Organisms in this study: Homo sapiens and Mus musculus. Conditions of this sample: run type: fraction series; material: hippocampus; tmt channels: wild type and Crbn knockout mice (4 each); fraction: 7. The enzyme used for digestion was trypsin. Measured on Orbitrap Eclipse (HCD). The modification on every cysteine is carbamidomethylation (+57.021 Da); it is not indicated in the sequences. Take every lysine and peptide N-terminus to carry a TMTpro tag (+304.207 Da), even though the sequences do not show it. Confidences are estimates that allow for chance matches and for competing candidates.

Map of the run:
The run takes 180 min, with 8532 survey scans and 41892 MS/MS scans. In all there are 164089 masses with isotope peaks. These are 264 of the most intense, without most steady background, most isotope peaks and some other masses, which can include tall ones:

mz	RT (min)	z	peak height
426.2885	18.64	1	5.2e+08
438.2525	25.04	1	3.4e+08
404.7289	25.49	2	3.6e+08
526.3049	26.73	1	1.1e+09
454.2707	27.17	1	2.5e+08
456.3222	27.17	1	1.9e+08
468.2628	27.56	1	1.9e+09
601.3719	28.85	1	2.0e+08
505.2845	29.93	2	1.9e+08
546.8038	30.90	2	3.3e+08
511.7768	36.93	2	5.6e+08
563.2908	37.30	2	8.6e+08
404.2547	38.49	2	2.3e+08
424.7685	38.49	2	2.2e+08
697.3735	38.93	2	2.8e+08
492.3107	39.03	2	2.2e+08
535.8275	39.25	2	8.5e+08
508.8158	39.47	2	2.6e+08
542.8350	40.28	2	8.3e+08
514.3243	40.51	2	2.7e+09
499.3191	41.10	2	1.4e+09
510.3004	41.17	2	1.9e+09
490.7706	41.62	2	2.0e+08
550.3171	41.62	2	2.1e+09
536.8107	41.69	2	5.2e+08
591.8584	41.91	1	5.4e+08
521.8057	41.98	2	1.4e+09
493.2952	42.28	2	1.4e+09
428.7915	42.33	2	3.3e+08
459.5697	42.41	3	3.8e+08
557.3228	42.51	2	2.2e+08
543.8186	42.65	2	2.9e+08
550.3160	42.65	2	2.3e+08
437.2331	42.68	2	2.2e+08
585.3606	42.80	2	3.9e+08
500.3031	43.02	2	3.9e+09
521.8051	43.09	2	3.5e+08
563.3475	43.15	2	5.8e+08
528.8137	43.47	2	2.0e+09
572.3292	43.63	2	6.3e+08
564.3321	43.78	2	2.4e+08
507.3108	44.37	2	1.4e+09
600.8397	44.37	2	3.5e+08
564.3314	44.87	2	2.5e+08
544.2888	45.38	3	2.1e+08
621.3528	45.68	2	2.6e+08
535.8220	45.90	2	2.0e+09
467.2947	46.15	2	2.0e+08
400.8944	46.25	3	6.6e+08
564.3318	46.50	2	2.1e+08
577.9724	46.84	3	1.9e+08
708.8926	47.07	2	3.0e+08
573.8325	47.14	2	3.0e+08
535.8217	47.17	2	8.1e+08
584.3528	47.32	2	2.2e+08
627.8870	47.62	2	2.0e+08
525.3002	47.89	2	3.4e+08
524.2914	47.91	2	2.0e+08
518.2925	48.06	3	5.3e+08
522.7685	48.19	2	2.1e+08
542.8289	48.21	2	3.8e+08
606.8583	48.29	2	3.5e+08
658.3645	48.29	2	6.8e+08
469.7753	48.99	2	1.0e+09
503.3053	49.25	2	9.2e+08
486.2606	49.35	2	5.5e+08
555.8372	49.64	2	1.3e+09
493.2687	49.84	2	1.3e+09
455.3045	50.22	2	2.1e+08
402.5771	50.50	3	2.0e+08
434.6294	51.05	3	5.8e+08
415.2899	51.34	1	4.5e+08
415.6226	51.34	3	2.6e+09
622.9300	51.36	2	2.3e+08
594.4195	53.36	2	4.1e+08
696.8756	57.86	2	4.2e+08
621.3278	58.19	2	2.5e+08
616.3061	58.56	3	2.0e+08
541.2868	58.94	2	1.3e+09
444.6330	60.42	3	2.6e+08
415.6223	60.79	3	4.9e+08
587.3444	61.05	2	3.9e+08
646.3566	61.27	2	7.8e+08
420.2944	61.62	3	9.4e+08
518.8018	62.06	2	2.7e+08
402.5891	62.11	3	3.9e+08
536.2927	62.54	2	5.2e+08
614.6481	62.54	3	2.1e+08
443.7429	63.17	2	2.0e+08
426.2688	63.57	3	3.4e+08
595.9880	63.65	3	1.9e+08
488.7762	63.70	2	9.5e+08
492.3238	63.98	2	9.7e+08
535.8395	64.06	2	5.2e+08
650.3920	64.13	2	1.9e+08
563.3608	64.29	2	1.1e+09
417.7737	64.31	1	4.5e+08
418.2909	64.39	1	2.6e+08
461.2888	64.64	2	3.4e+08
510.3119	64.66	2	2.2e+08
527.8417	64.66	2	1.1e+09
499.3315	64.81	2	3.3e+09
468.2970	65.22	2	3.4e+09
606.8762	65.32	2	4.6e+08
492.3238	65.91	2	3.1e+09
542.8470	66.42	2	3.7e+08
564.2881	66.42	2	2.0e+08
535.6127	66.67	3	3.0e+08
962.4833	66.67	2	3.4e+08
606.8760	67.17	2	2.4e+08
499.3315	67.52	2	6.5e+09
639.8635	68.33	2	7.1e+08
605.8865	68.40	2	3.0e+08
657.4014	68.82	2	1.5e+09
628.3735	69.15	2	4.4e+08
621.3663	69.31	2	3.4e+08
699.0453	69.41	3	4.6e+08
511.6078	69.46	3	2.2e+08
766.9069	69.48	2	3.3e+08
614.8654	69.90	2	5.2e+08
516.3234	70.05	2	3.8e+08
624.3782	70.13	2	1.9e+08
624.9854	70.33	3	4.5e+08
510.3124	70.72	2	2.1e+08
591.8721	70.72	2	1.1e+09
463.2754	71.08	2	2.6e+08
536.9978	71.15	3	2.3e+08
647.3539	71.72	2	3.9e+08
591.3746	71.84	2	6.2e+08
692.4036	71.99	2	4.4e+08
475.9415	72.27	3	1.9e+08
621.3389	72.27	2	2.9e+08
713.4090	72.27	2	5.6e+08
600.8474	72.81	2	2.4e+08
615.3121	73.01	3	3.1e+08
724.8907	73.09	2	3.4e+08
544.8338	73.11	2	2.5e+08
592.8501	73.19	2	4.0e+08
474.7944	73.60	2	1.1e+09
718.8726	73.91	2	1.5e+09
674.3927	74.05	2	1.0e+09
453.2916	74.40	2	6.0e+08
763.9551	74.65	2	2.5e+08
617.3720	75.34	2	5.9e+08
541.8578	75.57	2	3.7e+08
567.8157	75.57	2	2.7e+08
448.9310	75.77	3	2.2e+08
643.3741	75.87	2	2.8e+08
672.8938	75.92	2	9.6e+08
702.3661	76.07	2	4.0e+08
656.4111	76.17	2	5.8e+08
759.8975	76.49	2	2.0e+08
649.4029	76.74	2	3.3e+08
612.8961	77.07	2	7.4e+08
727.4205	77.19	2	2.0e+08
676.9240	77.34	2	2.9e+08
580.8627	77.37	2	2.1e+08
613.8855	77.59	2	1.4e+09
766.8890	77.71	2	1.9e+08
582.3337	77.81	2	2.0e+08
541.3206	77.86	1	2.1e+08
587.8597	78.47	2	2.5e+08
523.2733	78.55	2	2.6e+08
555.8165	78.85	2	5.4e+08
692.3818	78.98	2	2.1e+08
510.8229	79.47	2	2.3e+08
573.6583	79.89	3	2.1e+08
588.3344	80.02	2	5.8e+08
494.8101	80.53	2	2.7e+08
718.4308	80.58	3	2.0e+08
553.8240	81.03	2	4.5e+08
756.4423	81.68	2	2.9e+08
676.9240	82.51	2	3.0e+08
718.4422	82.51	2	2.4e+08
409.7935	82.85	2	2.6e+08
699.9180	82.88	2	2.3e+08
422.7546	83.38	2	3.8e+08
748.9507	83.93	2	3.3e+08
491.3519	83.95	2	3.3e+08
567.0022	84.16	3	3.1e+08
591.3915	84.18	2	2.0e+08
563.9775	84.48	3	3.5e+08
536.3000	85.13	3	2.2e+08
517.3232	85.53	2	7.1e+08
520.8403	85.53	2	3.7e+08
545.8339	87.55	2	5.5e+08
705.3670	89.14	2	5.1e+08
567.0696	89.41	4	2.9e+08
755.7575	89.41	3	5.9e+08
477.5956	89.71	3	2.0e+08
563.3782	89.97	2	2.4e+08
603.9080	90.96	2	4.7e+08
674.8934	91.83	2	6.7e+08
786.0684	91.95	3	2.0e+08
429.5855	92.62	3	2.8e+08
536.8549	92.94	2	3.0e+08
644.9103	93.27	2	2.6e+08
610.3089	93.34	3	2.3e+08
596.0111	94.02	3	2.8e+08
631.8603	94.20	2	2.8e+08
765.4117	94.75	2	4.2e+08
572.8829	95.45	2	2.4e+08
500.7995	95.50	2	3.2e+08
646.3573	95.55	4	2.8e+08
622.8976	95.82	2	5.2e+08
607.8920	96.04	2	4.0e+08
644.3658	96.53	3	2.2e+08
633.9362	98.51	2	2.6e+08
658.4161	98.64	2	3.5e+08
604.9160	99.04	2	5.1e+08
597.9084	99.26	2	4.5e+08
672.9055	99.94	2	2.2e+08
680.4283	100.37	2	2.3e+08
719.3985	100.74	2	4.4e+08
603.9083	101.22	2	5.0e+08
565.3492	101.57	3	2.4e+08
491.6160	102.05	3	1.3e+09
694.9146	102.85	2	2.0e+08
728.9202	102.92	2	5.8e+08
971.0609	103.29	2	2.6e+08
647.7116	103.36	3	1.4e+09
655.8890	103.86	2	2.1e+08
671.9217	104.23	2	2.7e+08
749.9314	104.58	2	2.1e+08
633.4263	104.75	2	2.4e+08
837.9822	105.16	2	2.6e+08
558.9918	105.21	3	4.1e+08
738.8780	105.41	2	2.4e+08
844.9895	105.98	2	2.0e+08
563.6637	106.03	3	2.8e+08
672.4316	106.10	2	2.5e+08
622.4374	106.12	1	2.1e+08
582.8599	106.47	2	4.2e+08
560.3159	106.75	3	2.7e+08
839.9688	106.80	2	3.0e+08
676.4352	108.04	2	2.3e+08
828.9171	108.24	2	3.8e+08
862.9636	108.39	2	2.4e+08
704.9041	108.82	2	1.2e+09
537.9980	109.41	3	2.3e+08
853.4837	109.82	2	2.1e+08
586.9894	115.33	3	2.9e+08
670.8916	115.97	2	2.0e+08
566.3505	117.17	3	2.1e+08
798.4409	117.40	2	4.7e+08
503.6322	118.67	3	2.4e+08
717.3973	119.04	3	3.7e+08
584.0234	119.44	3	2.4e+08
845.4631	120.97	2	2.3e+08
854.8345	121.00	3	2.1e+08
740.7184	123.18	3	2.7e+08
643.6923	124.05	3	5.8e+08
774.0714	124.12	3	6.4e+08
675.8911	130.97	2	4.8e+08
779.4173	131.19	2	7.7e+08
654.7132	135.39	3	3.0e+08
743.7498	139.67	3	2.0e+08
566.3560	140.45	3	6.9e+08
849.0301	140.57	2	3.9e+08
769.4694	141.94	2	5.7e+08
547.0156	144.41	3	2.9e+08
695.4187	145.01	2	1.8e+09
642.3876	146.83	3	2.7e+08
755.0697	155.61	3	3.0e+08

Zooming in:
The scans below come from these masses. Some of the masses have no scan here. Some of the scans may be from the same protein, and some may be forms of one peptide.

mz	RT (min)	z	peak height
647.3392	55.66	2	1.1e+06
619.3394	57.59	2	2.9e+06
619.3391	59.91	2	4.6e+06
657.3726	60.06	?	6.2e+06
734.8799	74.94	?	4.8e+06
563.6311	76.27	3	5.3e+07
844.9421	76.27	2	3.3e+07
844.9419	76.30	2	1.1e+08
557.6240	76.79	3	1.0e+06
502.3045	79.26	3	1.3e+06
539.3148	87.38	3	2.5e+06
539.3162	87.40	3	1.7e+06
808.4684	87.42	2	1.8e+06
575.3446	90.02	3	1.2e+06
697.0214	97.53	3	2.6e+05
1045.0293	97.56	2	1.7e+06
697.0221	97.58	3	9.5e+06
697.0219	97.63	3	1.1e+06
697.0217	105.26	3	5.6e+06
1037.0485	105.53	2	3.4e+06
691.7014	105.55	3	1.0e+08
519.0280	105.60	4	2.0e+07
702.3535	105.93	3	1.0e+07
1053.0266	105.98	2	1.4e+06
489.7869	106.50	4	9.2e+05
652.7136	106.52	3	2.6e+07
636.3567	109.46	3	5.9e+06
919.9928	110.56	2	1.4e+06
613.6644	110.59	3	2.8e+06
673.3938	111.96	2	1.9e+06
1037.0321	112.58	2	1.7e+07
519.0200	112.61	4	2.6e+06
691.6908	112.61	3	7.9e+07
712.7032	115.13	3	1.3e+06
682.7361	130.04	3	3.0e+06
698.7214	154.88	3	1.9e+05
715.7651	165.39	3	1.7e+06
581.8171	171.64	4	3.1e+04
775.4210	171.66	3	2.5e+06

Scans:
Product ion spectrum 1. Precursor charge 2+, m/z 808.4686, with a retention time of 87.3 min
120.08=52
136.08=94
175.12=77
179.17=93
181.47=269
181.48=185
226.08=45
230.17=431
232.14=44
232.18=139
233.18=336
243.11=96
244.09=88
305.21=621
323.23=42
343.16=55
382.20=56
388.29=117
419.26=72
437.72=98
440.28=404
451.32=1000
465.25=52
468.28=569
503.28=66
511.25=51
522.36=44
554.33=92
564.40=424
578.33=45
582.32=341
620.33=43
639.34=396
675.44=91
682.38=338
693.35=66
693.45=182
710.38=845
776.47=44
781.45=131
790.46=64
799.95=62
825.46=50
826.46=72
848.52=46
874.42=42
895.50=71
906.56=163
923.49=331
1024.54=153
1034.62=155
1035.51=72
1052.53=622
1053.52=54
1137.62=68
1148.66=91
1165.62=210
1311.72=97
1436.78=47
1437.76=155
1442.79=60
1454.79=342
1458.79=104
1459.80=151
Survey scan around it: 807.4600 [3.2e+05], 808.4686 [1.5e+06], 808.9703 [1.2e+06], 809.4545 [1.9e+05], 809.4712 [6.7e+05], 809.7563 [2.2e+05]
Identified fragments: 451.32 -> y1, 564.40 -> y2, 693.45 -> y3, 906.56 -> y5, 1034.62 -> y7, 1148.66 -> y8, 468.28 -> b1, 582.32 -> b2, 639.34 -> b3, 710.38 -> b4, 923.49 -> b6, 1052.53 -> b7, 1165.62 -> b8, 675.44 -> y3-H2O, 790.46 -> y4-NH3, 693.35 -> b4-NH3, 1035.51 -> b7-NH3, 440.28 -> a1, 554.33 -> a2, 682.38 -> a4, 895.50 -> a6, 1024.54 -> a7, 1137.62 -> a8, 799.95 -> prec-NH3++, 226.08 -> internal NE-H2O, 243.11 -> internal NGA, 244.09 -> internal NE, 343.16 -> internal VNE, 136.08 -> Imm-Y, 305.21 -> cleaved tag
Match: YNGAVNEIK, very high

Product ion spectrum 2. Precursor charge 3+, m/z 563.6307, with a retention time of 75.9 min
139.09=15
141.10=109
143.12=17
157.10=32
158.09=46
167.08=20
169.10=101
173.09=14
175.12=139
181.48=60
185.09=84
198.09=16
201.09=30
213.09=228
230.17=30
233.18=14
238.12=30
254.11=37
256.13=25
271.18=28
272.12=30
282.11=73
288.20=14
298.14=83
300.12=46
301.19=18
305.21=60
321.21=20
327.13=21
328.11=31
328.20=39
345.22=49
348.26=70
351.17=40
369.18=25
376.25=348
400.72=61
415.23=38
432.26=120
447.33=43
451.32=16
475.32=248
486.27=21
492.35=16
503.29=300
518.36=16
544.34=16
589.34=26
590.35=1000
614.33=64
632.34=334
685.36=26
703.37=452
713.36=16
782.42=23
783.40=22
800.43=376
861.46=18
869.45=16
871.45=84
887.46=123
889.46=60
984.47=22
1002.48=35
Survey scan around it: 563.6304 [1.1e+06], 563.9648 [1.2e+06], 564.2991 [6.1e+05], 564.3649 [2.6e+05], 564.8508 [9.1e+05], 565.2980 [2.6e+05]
Identified fragments: 175.12 -> y1, 288.20 -> y2, 345.22 -> y3, 432.26 -> y4, 503.29 -> y5, 632.34 -> y6, 703.37 -> y7, 800.43 -> y8, 400.72 -> y8++, 887.46 -> y9, 1002.48 -> y10, 376.25 -> b1, 475.32 -> b2, 590.35 -> b3, 889.46 -> b6, 158.09 -> y1-NH3, 271.18 -> y2-NH3, 328.20 -> y3-NH3, 415.23 -> y4-NH3, 486.27 -> y5-NH3, 614.33 -> y6-H2O, 685.36 -> y7-H2O, 782.42 -> y8-H2O, 783.40 -> y8-NH3, 869.45 -> y9-H2O, 984.47 -> y10-H2O, 871.45 -> b6-H2O, 348.26 -> a1, 447.33 -> a2, 861.46 -> a6, 141.10 -> internal PA-CO, 157.10 -> internal SP-CO, 167.08 -> internal SP-H2O, 169.10 -> internal PA, 173.09 -> internal AE-CO, 185.09 -> internal SP, 201.09 -> internal AE, 213.09 -> internal DP, 238.12 -> internal SPA-H2O, 254.11 -> internal AEA-H2O, 256.13 -> internal SPA, 272.12 -> internal AEA, 282.11 -> internal PDS-H2O, 298.14 -> internal PAE, 300.12 -> internal PDS, 328.11 -> internal DPD, 369.18 -> internal PAEA, 305.21 -> cleaved tag
Match: AVDPDSPAEASGLR, very high

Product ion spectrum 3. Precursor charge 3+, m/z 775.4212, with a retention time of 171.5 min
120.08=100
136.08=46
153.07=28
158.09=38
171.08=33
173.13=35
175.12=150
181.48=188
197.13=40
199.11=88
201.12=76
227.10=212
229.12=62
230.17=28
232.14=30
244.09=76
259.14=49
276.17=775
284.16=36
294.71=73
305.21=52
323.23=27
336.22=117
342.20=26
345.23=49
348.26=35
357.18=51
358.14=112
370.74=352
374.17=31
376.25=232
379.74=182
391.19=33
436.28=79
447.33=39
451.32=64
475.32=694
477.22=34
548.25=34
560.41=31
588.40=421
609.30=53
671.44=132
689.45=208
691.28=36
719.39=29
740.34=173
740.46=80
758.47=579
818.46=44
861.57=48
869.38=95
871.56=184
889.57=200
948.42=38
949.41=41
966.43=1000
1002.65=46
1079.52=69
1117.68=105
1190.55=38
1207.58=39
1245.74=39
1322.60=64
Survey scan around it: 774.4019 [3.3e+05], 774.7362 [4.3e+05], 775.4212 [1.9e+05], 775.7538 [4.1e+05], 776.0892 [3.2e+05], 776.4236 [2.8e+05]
Identified fragments: 175.12 -> y1, 276.17 -> y2, 391.19 -> y3, 609.30 -> y5, 740.34 -> y6, 869.38 -> y7, 966.43 -> y8, 1079.52 -> y9, 1207.58 -> y10, 1322.60 -> y11, 376.25 -> b1, 475.32 -> b2, 588.40 -> b3, 689.45 -> b4, 889.57 -> b6, 1002.65 -> b7, 1117.68 -> b8, 1245.74 -> b9, 158.09 -> y1-NH3, 259.14 -> y2-NH3, 374.17 -> y3-NH3, 948.42 -> y8-H2O, 949.41 -> y8-NH3, 1190.55 -> y10-NH3, 671.44 -> b4-H2O, 758.47 -> b5-H2O, 871.56 -> b6-H2O, 348.26 -> a1, 447.33 -> a2, 560.41 -> a3, 861.57 -> a6, 173.13 -> internal SL-CO, 199.11 -> internal PE-CO, 201.12 -> internal SL, 227.10 -> internal PE, 229.12 -> internal LD, 244.09 -> internal DQ, 342.20 -> internal LLD, 357.18 -> internal LDQ, 358.14 -> internal PEM, 691.28 -> internal PEMFAD, 120.08 -> Imm-F, 305.21 -> cleaved tag
Match: AVITSLLDQIPEMFADTR, very high

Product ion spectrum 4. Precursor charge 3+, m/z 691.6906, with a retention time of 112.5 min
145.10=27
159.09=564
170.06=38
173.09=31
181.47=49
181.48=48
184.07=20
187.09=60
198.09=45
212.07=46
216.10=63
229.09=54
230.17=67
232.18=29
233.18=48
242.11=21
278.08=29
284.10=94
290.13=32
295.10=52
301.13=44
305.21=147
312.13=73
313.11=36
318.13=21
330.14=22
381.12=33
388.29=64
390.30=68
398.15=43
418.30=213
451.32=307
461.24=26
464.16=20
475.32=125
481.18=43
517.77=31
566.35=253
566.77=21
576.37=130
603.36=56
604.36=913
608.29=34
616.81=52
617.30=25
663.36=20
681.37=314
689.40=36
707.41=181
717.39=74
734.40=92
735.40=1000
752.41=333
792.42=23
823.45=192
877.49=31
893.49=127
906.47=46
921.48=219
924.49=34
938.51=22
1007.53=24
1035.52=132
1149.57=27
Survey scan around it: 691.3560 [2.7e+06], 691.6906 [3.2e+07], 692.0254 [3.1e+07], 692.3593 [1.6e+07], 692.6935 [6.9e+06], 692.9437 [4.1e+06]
Identified fragments: 451.32 -> y1, 566.35 -> y2, 681.37 -> y3, 752.41 -> y4, 823.45 -> y5, 924.49 -> y6, 418.30 -> b1, 475.32 -> b2, 604.36 -> b3, 735.40 -> b4, 921.48 -> b5, 1035.52 -> b6, 1149.57 -> b7, 663.36 -> y3-H2O, 734.40 -> y4-H2O, 717.39 -> b4-H2O, 390.30 -> a1, 576.37 -> a3, 707.41 -> a4, 893.49 -> a5, 1007.53 -> a6, 145.10 -> internal TA-CO, 173.09 -> internal TA, 198.09 -> internal NT-H2O, 216.10 -> internal NT, 229.09 -> internal NN, 290.13 -> internal MW-CO, 301.13 -> internal WN, 312.13 -> internal NNT-H2O, 318.13 -> internal MW, 330.14 -> internal NNT, 159.09 -> Imm-W, 305.21 -> cleaved tag
Match: LGEMWNNTAADDK, very high

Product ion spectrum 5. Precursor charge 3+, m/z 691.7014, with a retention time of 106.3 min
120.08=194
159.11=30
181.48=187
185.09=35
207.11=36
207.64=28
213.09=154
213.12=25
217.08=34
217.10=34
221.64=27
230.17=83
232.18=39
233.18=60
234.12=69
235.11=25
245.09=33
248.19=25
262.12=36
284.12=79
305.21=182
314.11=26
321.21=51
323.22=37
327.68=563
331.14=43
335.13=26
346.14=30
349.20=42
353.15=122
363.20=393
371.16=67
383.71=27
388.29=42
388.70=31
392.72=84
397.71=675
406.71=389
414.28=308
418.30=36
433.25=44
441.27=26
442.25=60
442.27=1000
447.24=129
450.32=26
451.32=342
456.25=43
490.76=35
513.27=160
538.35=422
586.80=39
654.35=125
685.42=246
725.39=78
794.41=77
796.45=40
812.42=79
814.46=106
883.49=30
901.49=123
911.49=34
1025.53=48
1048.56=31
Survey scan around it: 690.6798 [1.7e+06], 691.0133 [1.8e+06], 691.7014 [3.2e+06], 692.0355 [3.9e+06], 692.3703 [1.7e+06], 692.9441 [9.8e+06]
Identified fragments: 451.32 -> y1, 538.35 -> y2, 685.42 -> y3, 814.46 -> y4, 901.49 -> y5, 1048.56 -> y6, 442.27 -> b1, 221.64 -> b1++, 654.35 -> b3, 327.68 -> b3++, 725.39 -> b4, 363.20 -> b4++, 812.42 -> b5, 406.71 -> b5++, 911.49 -> b6, 456.25 -> b6++, 1025.53 -> b7, 513.27 -> b7++, 586.80 -> b8++, 796.45 -> y4-H2O, 883.49 -> y5-H2O, 794.41 -> b5-H2O, 397.71 -> b5-H2O++, 447.24 -> b6-H2O++, 414.28 -> a1, 185.09 -> internal PD-CO, 207.11 -> internal FS-CO, 213.09 -> internal PD, 217.08 -> internal SE, 217.10 -> internal FS-H2O, 234.12 -> internal NF-CO, 235.11 -> internal FS, 262.12 -> internal NF, 284.12 -> internal PDA, 371.16 -> internal PDAS, 120.08 -> Imm-F, 305.21 -> cleaved tag
Match: HPDASVNFSEFSK, very high

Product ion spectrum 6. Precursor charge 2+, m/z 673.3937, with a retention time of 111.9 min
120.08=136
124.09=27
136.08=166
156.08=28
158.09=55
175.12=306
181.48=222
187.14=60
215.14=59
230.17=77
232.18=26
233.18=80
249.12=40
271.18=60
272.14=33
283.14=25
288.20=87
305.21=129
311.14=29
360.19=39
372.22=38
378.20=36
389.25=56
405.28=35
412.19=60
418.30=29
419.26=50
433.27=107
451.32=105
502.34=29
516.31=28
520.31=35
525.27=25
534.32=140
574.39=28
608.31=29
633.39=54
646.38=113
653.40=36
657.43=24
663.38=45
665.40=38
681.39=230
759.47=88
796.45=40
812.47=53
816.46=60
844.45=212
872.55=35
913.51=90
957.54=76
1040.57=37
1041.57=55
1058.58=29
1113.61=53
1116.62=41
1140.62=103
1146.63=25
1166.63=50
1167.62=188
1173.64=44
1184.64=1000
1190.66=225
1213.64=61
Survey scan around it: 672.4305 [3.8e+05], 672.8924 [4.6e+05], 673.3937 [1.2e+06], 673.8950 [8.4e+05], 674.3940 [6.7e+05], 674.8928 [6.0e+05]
Identified fragments: 175.12 -> y1, 288.20 -> y2, 389.25 -> y3, 502.34 -> y4, 665.40 -> y5, 812.47 -> y6, 913.51 -> y7, 433.27 -> b1, 534.32 -> b2, 681.39 -> b3, 844.45 -> b4, 957.54 -> b5, 1058.58 -> b6, 158.09 -> y1-NH3, 271.18 -> y2-NH3, 372.22 -> y3-NH3, 516.31 -> b2-H2O, 663.38 -> b3-H2O, 1040.57 -> b6-H2O, 405.28 -> a1, 653.40 -> a3, 816.46 -> a4, 360.19 -> internal YLT-H2O, 378.20 -> internal YLT, 412.19 -> internal TFY, 525.27 -> internal TFYL, 120.08 -> Imm-F, 136.08 -> Imm-Y, 305.21 -> cleaved tag
Match: QTFYLTLR, very high

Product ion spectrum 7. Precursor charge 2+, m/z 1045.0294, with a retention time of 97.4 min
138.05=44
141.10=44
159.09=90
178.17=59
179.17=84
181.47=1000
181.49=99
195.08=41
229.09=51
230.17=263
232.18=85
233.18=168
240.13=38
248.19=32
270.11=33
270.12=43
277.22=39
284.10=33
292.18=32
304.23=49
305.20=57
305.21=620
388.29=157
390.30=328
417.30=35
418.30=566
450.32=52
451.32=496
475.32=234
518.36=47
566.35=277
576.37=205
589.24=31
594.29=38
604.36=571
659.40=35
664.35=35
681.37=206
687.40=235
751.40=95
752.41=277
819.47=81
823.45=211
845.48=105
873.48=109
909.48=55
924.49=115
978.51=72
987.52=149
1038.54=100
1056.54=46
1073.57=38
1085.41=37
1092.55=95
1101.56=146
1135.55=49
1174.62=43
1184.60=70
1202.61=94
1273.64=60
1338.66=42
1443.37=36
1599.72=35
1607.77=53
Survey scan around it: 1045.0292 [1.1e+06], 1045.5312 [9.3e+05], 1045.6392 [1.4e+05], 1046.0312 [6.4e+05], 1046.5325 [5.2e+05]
Relative to scan 4, the neutral mass is about 15.99 Da heavier. Shared peaks include that scan's b2, b3, y1, y2, y3, y4, y5 and y6. Shifted by that mass: that scan's b4 to 751.40.
Identified fragments: 451.32 -> y1, 566.35 -> y2, 681.37 -> y3, 752.41 -> y4, 823.45 -> y5, 924.49 -> y6, 1038.54 -> y7, 1338.66 -> y9, 418.30 -> b1, 475.32 -> b2, 604.36 -> b3, 751.40 -> b4, 664.35 -> y3-NH3, 1135.55 -> y8-NH3, 1607.77 -> y12-CH4SO, 687.40 -> b4-CH4SO, 873.48 -> b5-CH4SO, 987.52 -> b6-CH4SO, 1101.56 -> b7-CH4SO, 1202.61 -> b8-CH4SO, 1273.64 -> b9-CH4SO, 390.30 -> a1, 576.37 -> a3, 229.09 -> internal NN, 159.09 -> Imm-W, 305.21 -> cleaved tag
Match: LGEM(+15.99)WNNTAADDK, very high

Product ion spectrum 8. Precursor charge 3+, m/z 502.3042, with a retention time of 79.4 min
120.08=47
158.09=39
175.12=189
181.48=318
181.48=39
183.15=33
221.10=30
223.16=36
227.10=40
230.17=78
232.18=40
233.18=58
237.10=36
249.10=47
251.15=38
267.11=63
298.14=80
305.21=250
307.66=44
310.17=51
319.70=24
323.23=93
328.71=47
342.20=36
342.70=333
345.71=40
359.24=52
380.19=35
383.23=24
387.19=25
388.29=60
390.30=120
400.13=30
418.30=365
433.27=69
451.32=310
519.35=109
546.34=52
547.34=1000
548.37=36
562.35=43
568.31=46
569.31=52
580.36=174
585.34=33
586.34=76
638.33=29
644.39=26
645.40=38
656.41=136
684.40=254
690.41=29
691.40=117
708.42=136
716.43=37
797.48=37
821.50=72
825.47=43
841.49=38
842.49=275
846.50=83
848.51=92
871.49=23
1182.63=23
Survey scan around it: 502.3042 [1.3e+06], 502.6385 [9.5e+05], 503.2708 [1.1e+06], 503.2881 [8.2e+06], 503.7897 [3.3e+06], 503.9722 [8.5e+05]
Identified fragments: 451.32 -> y1, 580.36 -> y2, 708.42 -> y3, 821.50 -> y4, 418.30 -> b1, 547.34 -> b2, 684.40 -> b3, 342.70 -> b3++, 797.48 -> b4, 562.35 -> y2-H2O, 690.41 -> y3-H2O, 691.40 -> y3-NH3, 345.71 -> y3-H2O++, 390.30 -> a1, 519.35 -> a2, 656.41 -> a3, 223.16 -> internal HL-CO, 249.10 -> internal EH-H2O, 251.15 -> internal HL, 267.11 -> internal EH, 380.19 -> internal EHL, 305.21 -> cleaved tag
Match: LEHLQEK, high / IEHLQEK, very low
The I/L forms fit the peaks equally well.

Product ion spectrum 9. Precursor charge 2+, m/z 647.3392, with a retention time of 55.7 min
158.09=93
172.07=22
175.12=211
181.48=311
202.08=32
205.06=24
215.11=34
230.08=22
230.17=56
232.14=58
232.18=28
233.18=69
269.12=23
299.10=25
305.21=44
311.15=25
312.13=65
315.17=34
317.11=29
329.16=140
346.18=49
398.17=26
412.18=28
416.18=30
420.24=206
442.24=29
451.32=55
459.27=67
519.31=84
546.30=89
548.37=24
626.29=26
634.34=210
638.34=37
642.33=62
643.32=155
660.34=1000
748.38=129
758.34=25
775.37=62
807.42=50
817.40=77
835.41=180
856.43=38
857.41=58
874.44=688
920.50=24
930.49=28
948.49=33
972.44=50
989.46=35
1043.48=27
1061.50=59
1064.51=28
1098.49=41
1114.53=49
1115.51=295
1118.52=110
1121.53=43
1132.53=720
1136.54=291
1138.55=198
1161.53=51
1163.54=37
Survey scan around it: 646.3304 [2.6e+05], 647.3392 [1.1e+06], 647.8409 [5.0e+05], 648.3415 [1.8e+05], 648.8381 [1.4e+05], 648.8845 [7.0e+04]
Identified fragments: 175.12 -> y1, 232.14 -> y2, 346.18 -> y3, 459.27 -> y4, 546.30 -> y5, 660.34 -> y6, 775.37 -> y7, 874.44 -> y8, 420.24 -> b1, 519.31 -> b2, 634.34 -> b3, 748.38 -> b4, 835.41 -> b5, 948.49 -> b6, 158.09 -> y1-NH3, 215.11 -> y2-NH3, 329.16 -> y3-NH3, 442.24 -> y4-NH3, 642.33 -> y6-H2O, 643.32 -> y6-NH3, 758.34 -> y7-NH3, 856.43 -> y8-H2O, 857.41 -> y8-NH3, 817.40 -> b5-H2O, 930.49 -> b6-H2O, 807.42 -> a5, 920.50 -> a6, 638.34 -> prec-H2O++, 172.07 -> internal NG, 202.08 -> internal NS, 230.08 -> internal DN, 299.10 -> internal DNS-H2O, 315.17 -> internal NSL, 317.11 -> internal DNS, 416.18 -> internal VDNS, 305.21 -> cleaved tag
Match: DVDNSLNGR, very high

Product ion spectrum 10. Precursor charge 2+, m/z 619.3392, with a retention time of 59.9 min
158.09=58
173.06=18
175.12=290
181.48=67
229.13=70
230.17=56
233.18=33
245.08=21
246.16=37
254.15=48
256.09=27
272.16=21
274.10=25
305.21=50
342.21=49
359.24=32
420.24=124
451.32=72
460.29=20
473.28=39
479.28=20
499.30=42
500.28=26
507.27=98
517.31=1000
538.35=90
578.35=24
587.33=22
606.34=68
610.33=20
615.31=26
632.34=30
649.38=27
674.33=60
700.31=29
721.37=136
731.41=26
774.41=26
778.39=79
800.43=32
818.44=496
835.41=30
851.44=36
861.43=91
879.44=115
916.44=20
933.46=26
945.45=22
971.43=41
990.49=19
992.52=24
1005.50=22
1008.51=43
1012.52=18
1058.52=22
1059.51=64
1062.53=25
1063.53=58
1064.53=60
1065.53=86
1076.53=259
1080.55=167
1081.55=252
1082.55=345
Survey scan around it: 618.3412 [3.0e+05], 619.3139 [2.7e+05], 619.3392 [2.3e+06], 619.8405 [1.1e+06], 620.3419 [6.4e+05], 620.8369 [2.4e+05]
Identified fragments: 175.12 -> y1, 246.16 -> y2, 359.24 -> y3, 460.29 -> y4, 517.31 -> y5, 632.34 -> y6, 731.41 -> y7, 818.44 -> y8, 420.24 -> b1, 507.27 -> b2, 606.34 -> b3, 721.37 -> b4, 778.39 -> b5, 879.44 -> b6, 992.52 -> b7, 158.09 -> y1-NH3, 229.13 -> y2-NH3, 342.21 -> y3-NH3, 499.30 -> y5-H2O, 500.28 -> y5-NH3, 615.31 -> y6-NH3, 800.43 -> y8-H2O, 861.43 -> b6-H2O, 479.28 -> a2, 578.35 -> a3, 851.44 -> a6, 610.33 -> prec-H2O++, 173.06 -> internal N(+0.98)G, 254.15 -> internal GTL-H2O, 256.09 -> internal N(+0.98)GT-H2O, 272.16 -> internal GTL, 274.10 -> internal N(+0.98)GT, 305.21 -> cleaved tag
Match: DSVN(+0.98)GTLAR, very high

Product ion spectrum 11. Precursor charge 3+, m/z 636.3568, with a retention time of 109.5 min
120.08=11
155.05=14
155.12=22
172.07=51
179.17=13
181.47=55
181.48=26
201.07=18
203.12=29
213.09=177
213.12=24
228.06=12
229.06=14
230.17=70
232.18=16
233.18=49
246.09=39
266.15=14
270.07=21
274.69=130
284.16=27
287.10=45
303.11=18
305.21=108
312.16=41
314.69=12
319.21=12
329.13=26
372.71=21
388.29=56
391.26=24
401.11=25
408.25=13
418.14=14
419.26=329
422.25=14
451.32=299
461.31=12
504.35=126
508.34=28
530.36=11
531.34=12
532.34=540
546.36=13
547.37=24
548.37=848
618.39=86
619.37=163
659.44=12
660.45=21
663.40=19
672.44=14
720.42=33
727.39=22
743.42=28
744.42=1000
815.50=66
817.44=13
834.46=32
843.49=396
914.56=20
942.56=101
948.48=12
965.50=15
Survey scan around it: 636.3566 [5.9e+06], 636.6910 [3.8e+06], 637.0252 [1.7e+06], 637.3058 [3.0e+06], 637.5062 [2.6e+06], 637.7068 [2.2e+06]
Identified fragments: 451.32 -> y1, 548.37 -> y2, 274.69 -> y2++, 663.40 -> y3, 720.42 -> y4, 834.46 -> y5, 965.50 -> y6, 419.26 -> b1, 532.34 -> b2, 744.42 -> b4, 843.49 -> b5, 942.56 -> b6, 530.36 -> y2-H2O, 817.44 -> y5-NH3, 948.48 -> y6-NH3, 727.39 -> b4-NH3, 391.26 -> a1, 504.35 -> a2, 815.50 -> a5, 914.56 -> a6, 172.07 -> internal NG, 213.09 -> internal PD, 246.09 -> internal MN, 287.10 -> internal NGD, 303.11 -> internal MNG, 312.16 -> internal PDV, 418.14 -> internal MNGD, 305.21 -> cleaved tag
Match: NLPDVVMNGDPK, very high

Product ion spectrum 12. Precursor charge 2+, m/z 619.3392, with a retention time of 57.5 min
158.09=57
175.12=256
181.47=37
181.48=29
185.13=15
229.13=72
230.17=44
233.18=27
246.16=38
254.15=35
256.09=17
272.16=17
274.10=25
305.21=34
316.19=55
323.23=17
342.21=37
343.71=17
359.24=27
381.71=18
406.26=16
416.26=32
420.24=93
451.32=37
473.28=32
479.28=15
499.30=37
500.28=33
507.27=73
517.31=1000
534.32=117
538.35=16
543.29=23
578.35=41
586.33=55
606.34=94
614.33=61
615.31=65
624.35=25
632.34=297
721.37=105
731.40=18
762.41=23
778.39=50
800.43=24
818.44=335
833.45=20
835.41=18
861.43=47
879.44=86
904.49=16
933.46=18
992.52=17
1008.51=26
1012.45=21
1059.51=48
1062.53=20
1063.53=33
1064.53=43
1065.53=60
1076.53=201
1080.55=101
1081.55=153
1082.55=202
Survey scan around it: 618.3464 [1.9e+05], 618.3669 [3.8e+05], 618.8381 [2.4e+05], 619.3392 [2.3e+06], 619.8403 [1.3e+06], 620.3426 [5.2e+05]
Same precursor as scan 10, but 2 min earlier. Shared peaks include scan 10's b7, y1, y2, y3, y5, y6, y7 and y8.
Identified fragments: 175.12 -> y1, 246.16 -> y2, 359.24 -> y3, 517.31 -> y5, 632.34 -> y6, 731.40 -> y7, 818.44 -> y8, 420.24 -> b1, 507.27 -> b2, 606.34 -> b3, 721.37 -> b4, 778.39 -> b5, 879.44 -> b6, 992.52 -> b7, 158.09 -> y1-NH3, 229.13 -> y2-NH3, 342.21 -> y3-NH3, 499.30 -> y5-H2O, 500.28 -> y5-NH3, 614.33 -> y6-H2O, 615.31 -> y6-NH3, 800.43 -> y8-H2O, 861.43 -> b6-H2O, 479.28 -> a2, 578.35 -> a3, 185.13 -> internal LA, 254.15 -> internal GTL-H2O, 256.09 -> internal N(+0.98)GT-H2O, 272.16 -> internal GTL, 274.10 -> internal N(+0.98)GT, 305.21 -> cleaved tag
Match: DSVN(+0.98)GTLAR, very high

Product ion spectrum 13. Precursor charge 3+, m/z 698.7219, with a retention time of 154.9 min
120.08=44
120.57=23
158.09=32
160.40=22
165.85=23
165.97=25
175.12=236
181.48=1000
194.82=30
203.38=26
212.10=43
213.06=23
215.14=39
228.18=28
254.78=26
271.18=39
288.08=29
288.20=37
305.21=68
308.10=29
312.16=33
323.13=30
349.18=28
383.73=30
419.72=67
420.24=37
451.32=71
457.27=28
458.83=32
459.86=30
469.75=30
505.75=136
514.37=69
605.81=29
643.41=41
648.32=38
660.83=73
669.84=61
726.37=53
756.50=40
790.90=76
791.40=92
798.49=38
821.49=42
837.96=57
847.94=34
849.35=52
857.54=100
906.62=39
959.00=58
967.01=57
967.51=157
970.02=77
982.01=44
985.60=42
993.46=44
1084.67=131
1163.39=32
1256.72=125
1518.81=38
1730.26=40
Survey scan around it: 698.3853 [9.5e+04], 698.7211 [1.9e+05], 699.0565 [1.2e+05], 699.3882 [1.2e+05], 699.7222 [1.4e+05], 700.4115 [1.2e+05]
Identified fragments: 175.12 -> y1, 288.20 -> y2, 514.37 -> y4, 643.41 -> y5, 756.50 -> y6, 857.54 -> y7, 985.60 -> y8, 1084.67 -> y9, 1256.72 -> y11, 1518.81 -> y13, 837.96 -> y14++, 420.24 -> b1, 419.72 -> b4++, 505.75 -> b6++, 669.84 -> b9++, 726.37 -> b10++, 790.90 -> b11++, 158.09 -> y1-NH3, 271.18 -> y2-NH3, 993.46 -> b6-NH3, 660.83 -> b9-H2O++, 288.08 -> internal DGD, 457.27 -> internal TLEL, 120.08 -> Imm-F, 305.21 -> cleaved tag, 791.40 -> b11++ M+1
Match: DRFDGDVQTLELLLR, very high

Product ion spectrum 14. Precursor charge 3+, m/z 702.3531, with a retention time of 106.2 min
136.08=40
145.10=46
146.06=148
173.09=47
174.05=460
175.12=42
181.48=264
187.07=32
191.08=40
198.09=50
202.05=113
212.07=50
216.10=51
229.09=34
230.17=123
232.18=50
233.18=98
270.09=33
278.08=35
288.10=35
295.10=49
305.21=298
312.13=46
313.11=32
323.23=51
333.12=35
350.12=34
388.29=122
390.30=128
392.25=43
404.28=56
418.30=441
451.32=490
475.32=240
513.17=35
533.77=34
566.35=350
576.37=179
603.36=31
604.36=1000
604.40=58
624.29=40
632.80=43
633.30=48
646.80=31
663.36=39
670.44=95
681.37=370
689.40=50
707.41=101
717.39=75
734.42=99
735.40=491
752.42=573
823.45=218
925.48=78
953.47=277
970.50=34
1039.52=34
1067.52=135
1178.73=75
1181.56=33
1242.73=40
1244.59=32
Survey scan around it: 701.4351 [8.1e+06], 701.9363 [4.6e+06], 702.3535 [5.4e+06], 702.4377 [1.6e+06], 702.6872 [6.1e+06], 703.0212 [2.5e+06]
Relative to scan 4, this peptide measures about 31.99 Da heavier. Shared peaks include that scan's b1, b2, b3, b4, y1, y2, y3 and y5. Moved by the same mass: that scan's b5 to 953.47, b6 to 1067.52, b7 to 1181.56.
Identified fragments: 451.32 -> y1, 566.35 -> y2, 681.37 -> y3, 823.45 -> y5, 418.30 -> b1, 475.32 -> b2, 604.36 -> b3, 735.40 -> b4, 953.47 -> b5, 1067.52 -> b6, 1181.56 -> b7, 663.36 -> y3-H2O, 717.39 -> b4-H2O, 390.30 -> a1, 576.37 -> a3, 707.41 -> a4, 925.48 -> a5, 1039.52 -> a6, 145.10 -> internal TA-CO, 173.09 -> internal TA, 187.07 -> internal GE, 198.09 -> internal NT-H2O, 216.10 -> internal NT, 229.09 -> internal NN, 333.12 -> internal W(+31.99)N, 350.12 -> internal MW(+31.99), 305.21 -> cleaved tag
Match: LGEMW(+31.99)NNTAADDK, high

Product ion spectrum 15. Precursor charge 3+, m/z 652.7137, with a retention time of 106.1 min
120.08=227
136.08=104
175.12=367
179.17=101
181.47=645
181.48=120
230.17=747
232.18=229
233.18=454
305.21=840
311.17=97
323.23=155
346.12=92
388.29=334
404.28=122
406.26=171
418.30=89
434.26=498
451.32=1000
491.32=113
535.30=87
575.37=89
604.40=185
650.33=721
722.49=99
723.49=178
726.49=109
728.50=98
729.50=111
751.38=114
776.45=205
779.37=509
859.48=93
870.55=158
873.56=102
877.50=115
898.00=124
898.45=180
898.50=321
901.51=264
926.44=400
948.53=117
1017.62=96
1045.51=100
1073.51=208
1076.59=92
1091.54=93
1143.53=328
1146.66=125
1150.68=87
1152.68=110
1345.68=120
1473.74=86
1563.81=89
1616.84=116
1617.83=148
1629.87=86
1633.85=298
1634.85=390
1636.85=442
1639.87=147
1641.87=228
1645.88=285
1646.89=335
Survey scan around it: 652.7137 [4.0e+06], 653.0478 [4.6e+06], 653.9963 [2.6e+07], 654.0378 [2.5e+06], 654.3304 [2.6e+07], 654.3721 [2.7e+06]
Identified fragments: 451.32 -> y1, 434.26 -> b1, 535.30 -> b2, 650.33 -> b3, 779.37 -> b4, 926.44 -> b5, 1073.51 -> b6, 406.26 -> a1, 751.38 -> a4, 898.45 -> a5, 1045.51 -> a6, 346.12 -> internal TDE, 120.08 -> Imm-F, 305.21 -> cleaved tag
Match: ETDEFFKK, very high

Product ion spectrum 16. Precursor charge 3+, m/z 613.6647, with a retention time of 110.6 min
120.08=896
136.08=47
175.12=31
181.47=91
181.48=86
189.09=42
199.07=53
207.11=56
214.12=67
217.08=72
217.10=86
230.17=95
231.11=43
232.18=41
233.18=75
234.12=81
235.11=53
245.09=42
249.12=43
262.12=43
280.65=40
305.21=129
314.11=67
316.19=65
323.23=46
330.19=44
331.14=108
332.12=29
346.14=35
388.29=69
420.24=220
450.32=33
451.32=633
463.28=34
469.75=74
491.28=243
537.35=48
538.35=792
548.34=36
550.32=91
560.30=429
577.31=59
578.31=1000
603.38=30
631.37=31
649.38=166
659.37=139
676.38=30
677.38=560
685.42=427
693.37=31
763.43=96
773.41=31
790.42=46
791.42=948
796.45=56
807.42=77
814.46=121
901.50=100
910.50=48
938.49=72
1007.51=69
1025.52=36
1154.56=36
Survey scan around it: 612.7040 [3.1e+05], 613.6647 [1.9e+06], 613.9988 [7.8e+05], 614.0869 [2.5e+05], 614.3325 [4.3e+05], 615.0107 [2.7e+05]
Compared with scan 5, the neutral mass is about 234.11 Da lighter. The peaks in common include that scan's y1, y2, y3, y4 and y5. Shifted by that mass: that scan's b3 to 420.24 (b1 here), b4 to 491.28 (b2 here), b5 to 578.31 (b3 here), b6 to 677.38 (b4 here), b7 to 791.42 (b5 here).
Identified fragments: 451.32 -> y1, 538.35 -> y2, 685.42 -> y3, 814.46 -> y4, 901.50 -> y5, 420.24 -> b1, 491.28 -> b2, 578.31 -> b3, 677.38 -> b4, 791.42 -> b5, 938.49 -> b6, 1025.52 -> b7, 1154.56 -> b8, 796.45 -> y4-H2O, 560.30 -> b3-H2O, 659.37 -> b4-H2O, 773.41 -> b5-H2O, 1007.51 -> b7-H2O, 463.28 -> a2, 550.32 -> a3, 649.38 -> a4, 763.43 -> a5, 910.50 -> a6, 189.09 -> internal SE-CO, 199.07 -> internal SE-H2O, 207.11 -> internal FS-CO, 214.12 -> internal VN, 217.08 -> internal SE, 217.10 -> internal FS-H2O, 234.12 -> internal NF-CO, 235.11 -> internal FS, 262.12 -> internal NF, 120.08 -> Imm-F, 305.21 -> cleaved tag
Match: DASVNFSEFSK, very high

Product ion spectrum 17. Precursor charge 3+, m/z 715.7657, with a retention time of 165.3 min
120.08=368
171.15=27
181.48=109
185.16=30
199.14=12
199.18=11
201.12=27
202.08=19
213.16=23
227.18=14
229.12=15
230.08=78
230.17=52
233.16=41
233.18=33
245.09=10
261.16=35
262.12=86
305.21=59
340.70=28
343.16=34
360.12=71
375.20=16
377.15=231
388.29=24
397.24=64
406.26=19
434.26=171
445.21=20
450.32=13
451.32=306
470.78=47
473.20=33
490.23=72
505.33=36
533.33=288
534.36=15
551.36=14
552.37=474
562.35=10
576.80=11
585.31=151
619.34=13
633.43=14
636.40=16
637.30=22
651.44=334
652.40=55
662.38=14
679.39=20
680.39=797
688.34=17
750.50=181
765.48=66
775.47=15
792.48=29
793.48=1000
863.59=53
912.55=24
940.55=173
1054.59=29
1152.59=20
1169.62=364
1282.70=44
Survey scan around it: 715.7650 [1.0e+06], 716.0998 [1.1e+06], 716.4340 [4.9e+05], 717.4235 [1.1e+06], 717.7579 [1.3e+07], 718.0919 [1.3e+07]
Identified fragments: 451.32 -> y1, 552.37 -> y2, 651.44 -> y3, 750.50 -> y4, 863.59 -> y5, 434.26 -> b1, 533.33 -> b2, 680.39 -> b3, 793.48 -> b4, 940.55 -> b5, 1054.59 -> b6, 1169.62 -> b7, 1282.70 -> b8, 534.36 -> y2-H2O, 633.43 -> y3-H2O, 662.38 -> b3-H2O, 775.47 -> b4-H2O, 1152.59 -> b7-NH3, 406.26 -> a1, 505.33 -> a2, 652.40 -> a3, 765.48 -> a4, 912.55 -> a5, 171.15 -> internal VV-CO, 185.16 -> internal LV-CO, 199.14 -> internal VV, 199.18 -> internal LL-CO, 201.12 -> internal VT, 202.08 -> internal ND-CO, 213.16 -> internal LV, 227.18 -> internal LL, 229.12 -> internal DL, 230.08 -> internal ND, 233.16 -> internal FL-CO, 261.16 -> internal FL, 262.12 -> internal FN, 343.16 -> internal NDL, 375.20 -> internal LFN, 377.15 -> internal FND, 490.23 -> internal LFND, 120.08 -> Imm-F, 305.21 -> cleaved tag
Match: EVFLFNDLLVVTK, very high

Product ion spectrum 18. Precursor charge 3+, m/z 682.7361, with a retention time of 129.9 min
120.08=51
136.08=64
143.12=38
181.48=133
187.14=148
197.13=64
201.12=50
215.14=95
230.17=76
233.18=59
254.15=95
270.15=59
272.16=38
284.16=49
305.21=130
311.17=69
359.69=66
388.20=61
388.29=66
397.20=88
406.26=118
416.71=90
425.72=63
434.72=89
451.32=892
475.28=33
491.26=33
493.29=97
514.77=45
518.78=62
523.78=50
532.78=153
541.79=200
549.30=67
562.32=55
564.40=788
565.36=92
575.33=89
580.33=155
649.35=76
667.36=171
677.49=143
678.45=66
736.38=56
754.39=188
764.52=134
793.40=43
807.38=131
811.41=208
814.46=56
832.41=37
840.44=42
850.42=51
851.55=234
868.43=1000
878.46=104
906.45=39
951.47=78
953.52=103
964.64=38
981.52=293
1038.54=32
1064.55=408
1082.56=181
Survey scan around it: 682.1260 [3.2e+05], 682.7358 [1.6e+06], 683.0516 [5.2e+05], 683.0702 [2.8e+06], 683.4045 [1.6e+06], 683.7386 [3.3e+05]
Identified fragments: 451.32 -> y1, 564.40 -> y2, 677.49 -> y3, 764.52 -> y4, 851.55 -> y5, 964.64 -> y6, 406.26 -> b1, 493.29 -> b2, 580.33 -> b3, 667.36 -> b4, 754.39 -> b5, 811.41 -> b6, 868.43 -> b7, 981.52 -> b8, 1082.56 -> b9, 475.28 -> b2-H2O, 562.32 -> b3-H2O, 649.35 -> b4-H2O, 736.38 -> b5-H2O, 793.40 -> b6-H2O, 850.42 -> b7-H2O, 1064.55 -> b9-H2O, 840.44 -> a7, 953.52 -> a8, 187.14 -> internal LT-CO, 197.13 -> internal LT-H2O, 201.12 -> internal IS, 215.14 -> internal LT, 254.15 -> internal GLT-H2O, 272.16 -> internal GLT, 305.21 -> cleaved tag
Match: TSSSSGGLTISSLLK, very high

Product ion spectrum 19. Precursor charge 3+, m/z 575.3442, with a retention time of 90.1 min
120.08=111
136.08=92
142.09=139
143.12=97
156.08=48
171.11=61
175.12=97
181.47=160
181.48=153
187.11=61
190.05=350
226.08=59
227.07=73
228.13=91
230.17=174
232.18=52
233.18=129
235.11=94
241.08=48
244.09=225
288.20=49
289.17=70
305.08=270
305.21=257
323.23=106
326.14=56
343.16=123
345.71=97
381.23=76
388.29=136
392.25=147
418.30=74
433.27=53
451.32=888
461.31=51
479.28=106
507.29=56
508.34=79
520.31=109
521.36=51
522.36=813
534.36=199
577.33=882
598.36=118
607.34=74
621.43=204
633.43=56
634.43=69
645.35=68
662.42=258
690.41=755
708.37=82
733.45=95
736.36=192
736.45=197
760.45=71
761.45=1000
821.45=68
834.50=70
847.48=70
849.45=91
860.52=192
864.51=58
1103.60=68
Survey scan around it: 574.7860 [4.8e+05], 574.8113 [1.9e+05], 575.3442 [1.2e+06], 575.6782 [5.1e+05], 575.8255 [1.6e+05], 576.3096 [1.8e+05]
Identified fragments: 451.32 -> y1, 522.36 -> y2, 621.43 -> y3, 736.45 -> y4, 864.51 -> y5, 392.25 -> b1, 520.31 -> b2, 577.33 -> b3, 690.41 -> b4, 761.45 -> b5, 860.52 -> b6, 1103.60 -> b8, 847.48 -> y5-NH3, 662.42 -> a4, 733.45 -> a5, 143.12 -> internal GL-CO, 171.11 -> internal GL, 228.13 -> internal VQ, 244.09 -> internal QD, 343.16 -> internal VQD, 305.21 -> cleaved tag
Match: SQGLAVQDVAK, very high

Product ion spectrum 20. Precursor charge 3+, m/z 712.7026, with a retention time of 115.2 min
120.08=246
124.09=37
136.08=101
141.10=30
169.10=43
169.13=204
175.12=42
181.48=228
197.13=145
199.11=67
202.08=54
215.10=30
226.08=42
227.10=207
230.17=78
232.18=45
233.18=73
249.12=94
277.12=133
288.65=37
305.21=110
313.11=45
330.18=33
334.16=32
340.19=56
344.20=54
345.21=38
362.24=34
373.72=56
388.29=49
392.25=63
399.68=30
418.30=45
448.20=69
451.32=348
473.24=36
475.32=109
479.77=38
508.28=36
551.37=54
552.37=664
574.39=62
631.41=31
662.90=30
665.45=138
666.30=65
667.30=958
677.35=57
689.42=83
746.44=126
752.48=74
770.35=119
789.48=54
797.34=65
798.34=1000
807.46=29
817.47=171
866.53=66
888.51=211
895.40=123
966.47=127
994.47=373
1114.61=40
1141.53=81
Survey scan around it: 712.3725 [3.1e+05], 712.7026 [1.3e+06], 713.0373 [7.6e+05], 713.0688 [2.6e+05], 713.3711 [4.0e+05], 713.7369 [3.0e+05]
Identified fragments: 451.32 -> y1, 552.37 -> y2, 665.45 -> y3, 752.48 -> y4, 866.53 -> y5, 392.25 -> b1, 667.30 -> b3, 798.34 -> b4, 895.40 -> b5, 994.47 -> b6, 1141.53 -> b7, 770.35 -> a4, 966.47 -> a6, 169.13 -> internal PV-CO, 197.13 -> internal PV, 202.08 -> internal NS, 249.12 -> internal FE-CO, 277.12 -> internal FE, 344.20 -> internal PVF, 473.24 -> internal PVFE, 120.08 -> Imm-F, 305.21 -> cleaved tag
Match: SCDMPVFENSITK, very high

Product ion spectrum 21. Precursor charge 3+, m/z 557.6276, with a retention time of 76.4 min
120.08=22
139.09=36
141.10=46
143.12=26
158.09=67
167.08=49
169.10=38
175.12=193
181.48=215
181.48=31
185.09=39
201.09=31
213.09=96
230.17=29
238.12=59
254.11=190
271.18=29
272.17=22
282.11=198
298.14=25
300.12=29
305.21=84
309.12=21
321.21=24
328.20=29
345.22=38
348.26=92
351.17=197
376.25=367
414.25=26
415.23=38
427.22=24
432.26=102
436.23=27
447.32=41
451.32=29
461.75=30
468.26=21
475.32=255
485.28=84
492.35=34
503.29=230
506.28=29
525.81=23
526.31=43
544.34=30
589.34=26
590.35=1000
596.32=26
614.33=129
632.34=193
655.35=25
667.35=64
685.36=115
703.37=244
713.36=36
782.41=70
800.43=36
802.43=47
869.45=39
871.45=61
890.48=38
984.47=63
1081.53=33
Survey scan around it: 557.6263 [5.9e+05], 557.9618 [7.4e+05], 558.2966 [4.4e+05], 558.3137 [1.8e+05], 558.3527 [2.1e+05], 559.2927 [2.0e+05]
Identified fragments: nothing assigned
Match: unknown

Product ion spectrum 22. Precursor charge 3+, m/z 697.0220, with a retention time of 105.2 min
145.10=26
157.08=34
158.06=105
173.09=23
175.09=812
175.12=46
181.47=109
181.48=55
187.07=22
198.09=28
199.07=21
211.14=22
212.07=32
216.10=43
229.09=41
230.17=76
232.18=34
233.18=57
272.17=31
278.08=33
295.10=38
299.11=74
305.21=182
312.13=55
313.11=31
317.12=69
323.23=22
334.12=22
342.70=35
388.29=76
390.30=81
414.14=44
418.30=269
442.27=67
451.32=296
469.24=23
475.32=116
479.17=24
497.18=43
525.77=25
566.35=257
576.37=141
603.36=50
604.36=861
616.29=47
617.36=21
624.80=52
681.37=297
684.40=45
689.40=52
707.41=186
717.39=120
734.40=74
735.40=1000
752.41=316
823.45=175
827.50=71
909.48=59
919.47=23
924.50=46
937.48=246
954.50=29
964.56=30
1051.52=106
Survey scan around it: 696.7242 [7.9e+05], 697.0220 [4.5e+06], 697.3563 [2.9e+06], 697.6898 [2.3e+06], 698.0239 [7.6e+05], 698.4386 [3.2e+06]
Same neutral mass as scan 7, in a different charge state, but 8 min later. A modification may sit on another residue here, which would move the fragments between the two sites. Recurring here: scan 7's b2, b3, y1, y2, y3, y4, y5 and y6.
Identified fragments: 451.32 -> y1, 566.35 -> y2, 681.37 -> y3, 752.41 -> y4, 823.45 -> y5, 924.50 -> y6, 418.30 -> b1, 475.32 -> b2, 604.36 -> b3, 735.40 -> b4, 937.48 -> b5, 1051.52 -> b6, 734.40 -> y4-H2O, 717.39 -> b4-H2O, 919.47 -> b5-H2O, 390.30 -> a1, 576.37 -> a3, 707.41 -> a4, 909.48 -> a5, 145.10 -> internal TA-CO, 173.09 -> internal TA, 187.07 -> internal GE, 198.09 -> internal NT-H2O, 216.10 -> internal NT, 229.09 -> internal NN, 317.12 -> internal W(+15.99)N, 334.12 -> internal MW(+15.99), 305.21 -> cleaved tag
Match: LGEMW(+15.99)NNTAADDK, moderate / LGEM(+15.99)WNNTAADDK, very low
Localization is not certain.

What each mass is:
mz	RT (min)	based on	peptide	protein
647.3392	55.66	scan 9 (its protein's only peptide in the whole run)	DVDNSLNGR	Znf536 (rests on one peptide)
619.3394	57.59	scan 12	DSVN(+0.98)GTLAR	Iqsec2
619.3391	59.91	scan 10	DSVN(+0.98)GTLAR	Iqsec2
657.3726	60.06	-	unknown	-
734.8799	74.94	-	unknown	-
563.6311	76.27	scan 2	AVDPDSPAEASGLR	Nherf1
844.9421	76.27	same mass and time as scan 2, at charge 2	AVDPDSPAEASGLR	Nherf1
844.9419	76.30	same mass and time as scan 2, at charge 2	AVDPDSPAEASGLR	Nherf1
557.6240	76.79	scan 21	unknown	-
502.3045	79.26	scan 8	LEHLQEK	Slmap (or a close relative)
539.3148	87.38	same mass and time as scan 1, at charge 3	YNGAVNEIK	Slmap
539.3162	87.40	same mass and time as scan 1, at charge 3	YNGAVNEIK	Slmap
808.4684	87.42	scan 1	YNGAVNEIK	Slmap
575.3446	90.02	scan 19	SQGLAVQDVAK	Adck5
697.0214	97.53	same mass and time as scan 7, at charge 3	LGEM(+15.99)WNNTAADDK	Hmgb1 (or a close relative)
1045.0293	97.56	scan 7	LGEM(+15.99)WNNTAADDK	Hmgb1 (or a close relative)
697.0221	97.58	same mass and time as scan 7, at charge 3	LGEM(+15.99)WNNTAADDK	Hmgb1 (or a close relative)
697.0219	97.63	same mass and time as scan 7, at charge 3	LGEM(+15.99)WNNTAADDK	Hmgb1 (or a close relative)
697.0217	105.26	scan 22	LGEMW(+15.99)NNTAADDK (site uncertain)	Hmgb1 (or a close relative)
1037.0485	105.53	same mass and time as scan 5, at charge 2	HPDASVNFSEFSK	Hmgb1
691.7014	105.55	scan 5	HPDASVNFSEFSK	Hmgb1
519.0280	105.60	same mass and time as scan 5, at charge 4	HPDASVNFSEFSK	Hmgb1
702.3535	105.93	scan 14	LGEMW(+31.99)NNTAADDK	Hmgb1 (or a close relative)
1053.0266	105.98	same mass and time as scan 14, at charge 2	LGEMW(+31.99)NNTAADDK	Hmgb1 (or a close relative)
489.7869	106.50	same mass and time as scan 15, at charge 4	ETDEFFKK	Nherf1
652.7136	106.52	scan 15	ETDEFFKK	Nherf1
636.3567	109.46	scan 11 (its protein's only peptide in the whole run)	NLPDVVMNGDPK	Nfs1 (rests on one peptide)
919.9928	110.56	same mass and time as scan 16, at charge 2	DASVNFSEFSK	Hmgb1
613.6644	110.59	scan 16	DASVNFSEFSK	Hmgb1
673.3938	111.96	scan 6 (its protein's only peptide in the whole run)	QTFYLTLR	Tmem186 (rests on one peptide)
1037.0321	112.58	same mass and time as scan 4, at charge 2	LGEMWNNTAADDK	Hmgb1 (or a close relative)
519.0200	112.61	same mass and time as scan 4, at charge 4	LGEMWNNTAADDK	Hmgb1 (or a close relative)
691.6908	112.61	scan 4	LGEMWNNTAADDK	Hmgb1 (or a close relative)
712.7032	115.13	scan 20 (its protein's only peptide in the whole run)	SCDMPVFENSITK	Cfh (rests on one peptide)
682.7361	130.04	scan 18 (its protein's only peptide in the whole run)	TSSSSGGLTISSLLK	Vps53 (rests on one peptide)
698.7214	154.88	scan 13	DRFDGDVQTLELLLR	Adck5
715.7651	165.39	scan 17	EVFLFNDLLVVTK	Iqsec2
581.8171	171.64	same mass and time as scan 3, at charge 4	AVITSLLDQIPEMFADTR	Sec24c
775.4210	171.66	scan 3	AVITSLLDQIPEMFADTR	Sec24c

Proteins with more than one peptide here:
- Scans 1 and 8: 2 peptides of Sarcolemmal membrane-associated protein (Slmap, Q3URD3). These scans cover residues 307-315 and 381-387 of its 845 residues. 1 of the peptides could also come from a close relative.
- Scans 2 and 15: 2 peptides of Na(+)/H(+) exchange regulatory cofactor NHE-RF1 (Nherf1, P70441). These scans cover residues 176-189 and 229-236 of its 355 residues.
- Scans 4, 5, 7, 14, 16 and 22: 3 peptides of High mobility group protein B1 (Hmgb1, P63158). These scans cover residues 31-43 and 129-141 of its 215 residues. 1 of the peptides could also come from a close relative.
- Scans 10, 12 and 17: 2 peptides of IQ motif and SEC7 domain-containing protein 2 (Iqsec2, Q5DU25). These scans cover residues 986-998 and 1104-1112 of its 1478 residues.
- Scans 13 and 19: 2 peptides of Uncharacterized aarF domain-containing protein kinase 5 (Adck5, Q80V03). These scans cover residues 236-250 and 331-341 of its 582 residues.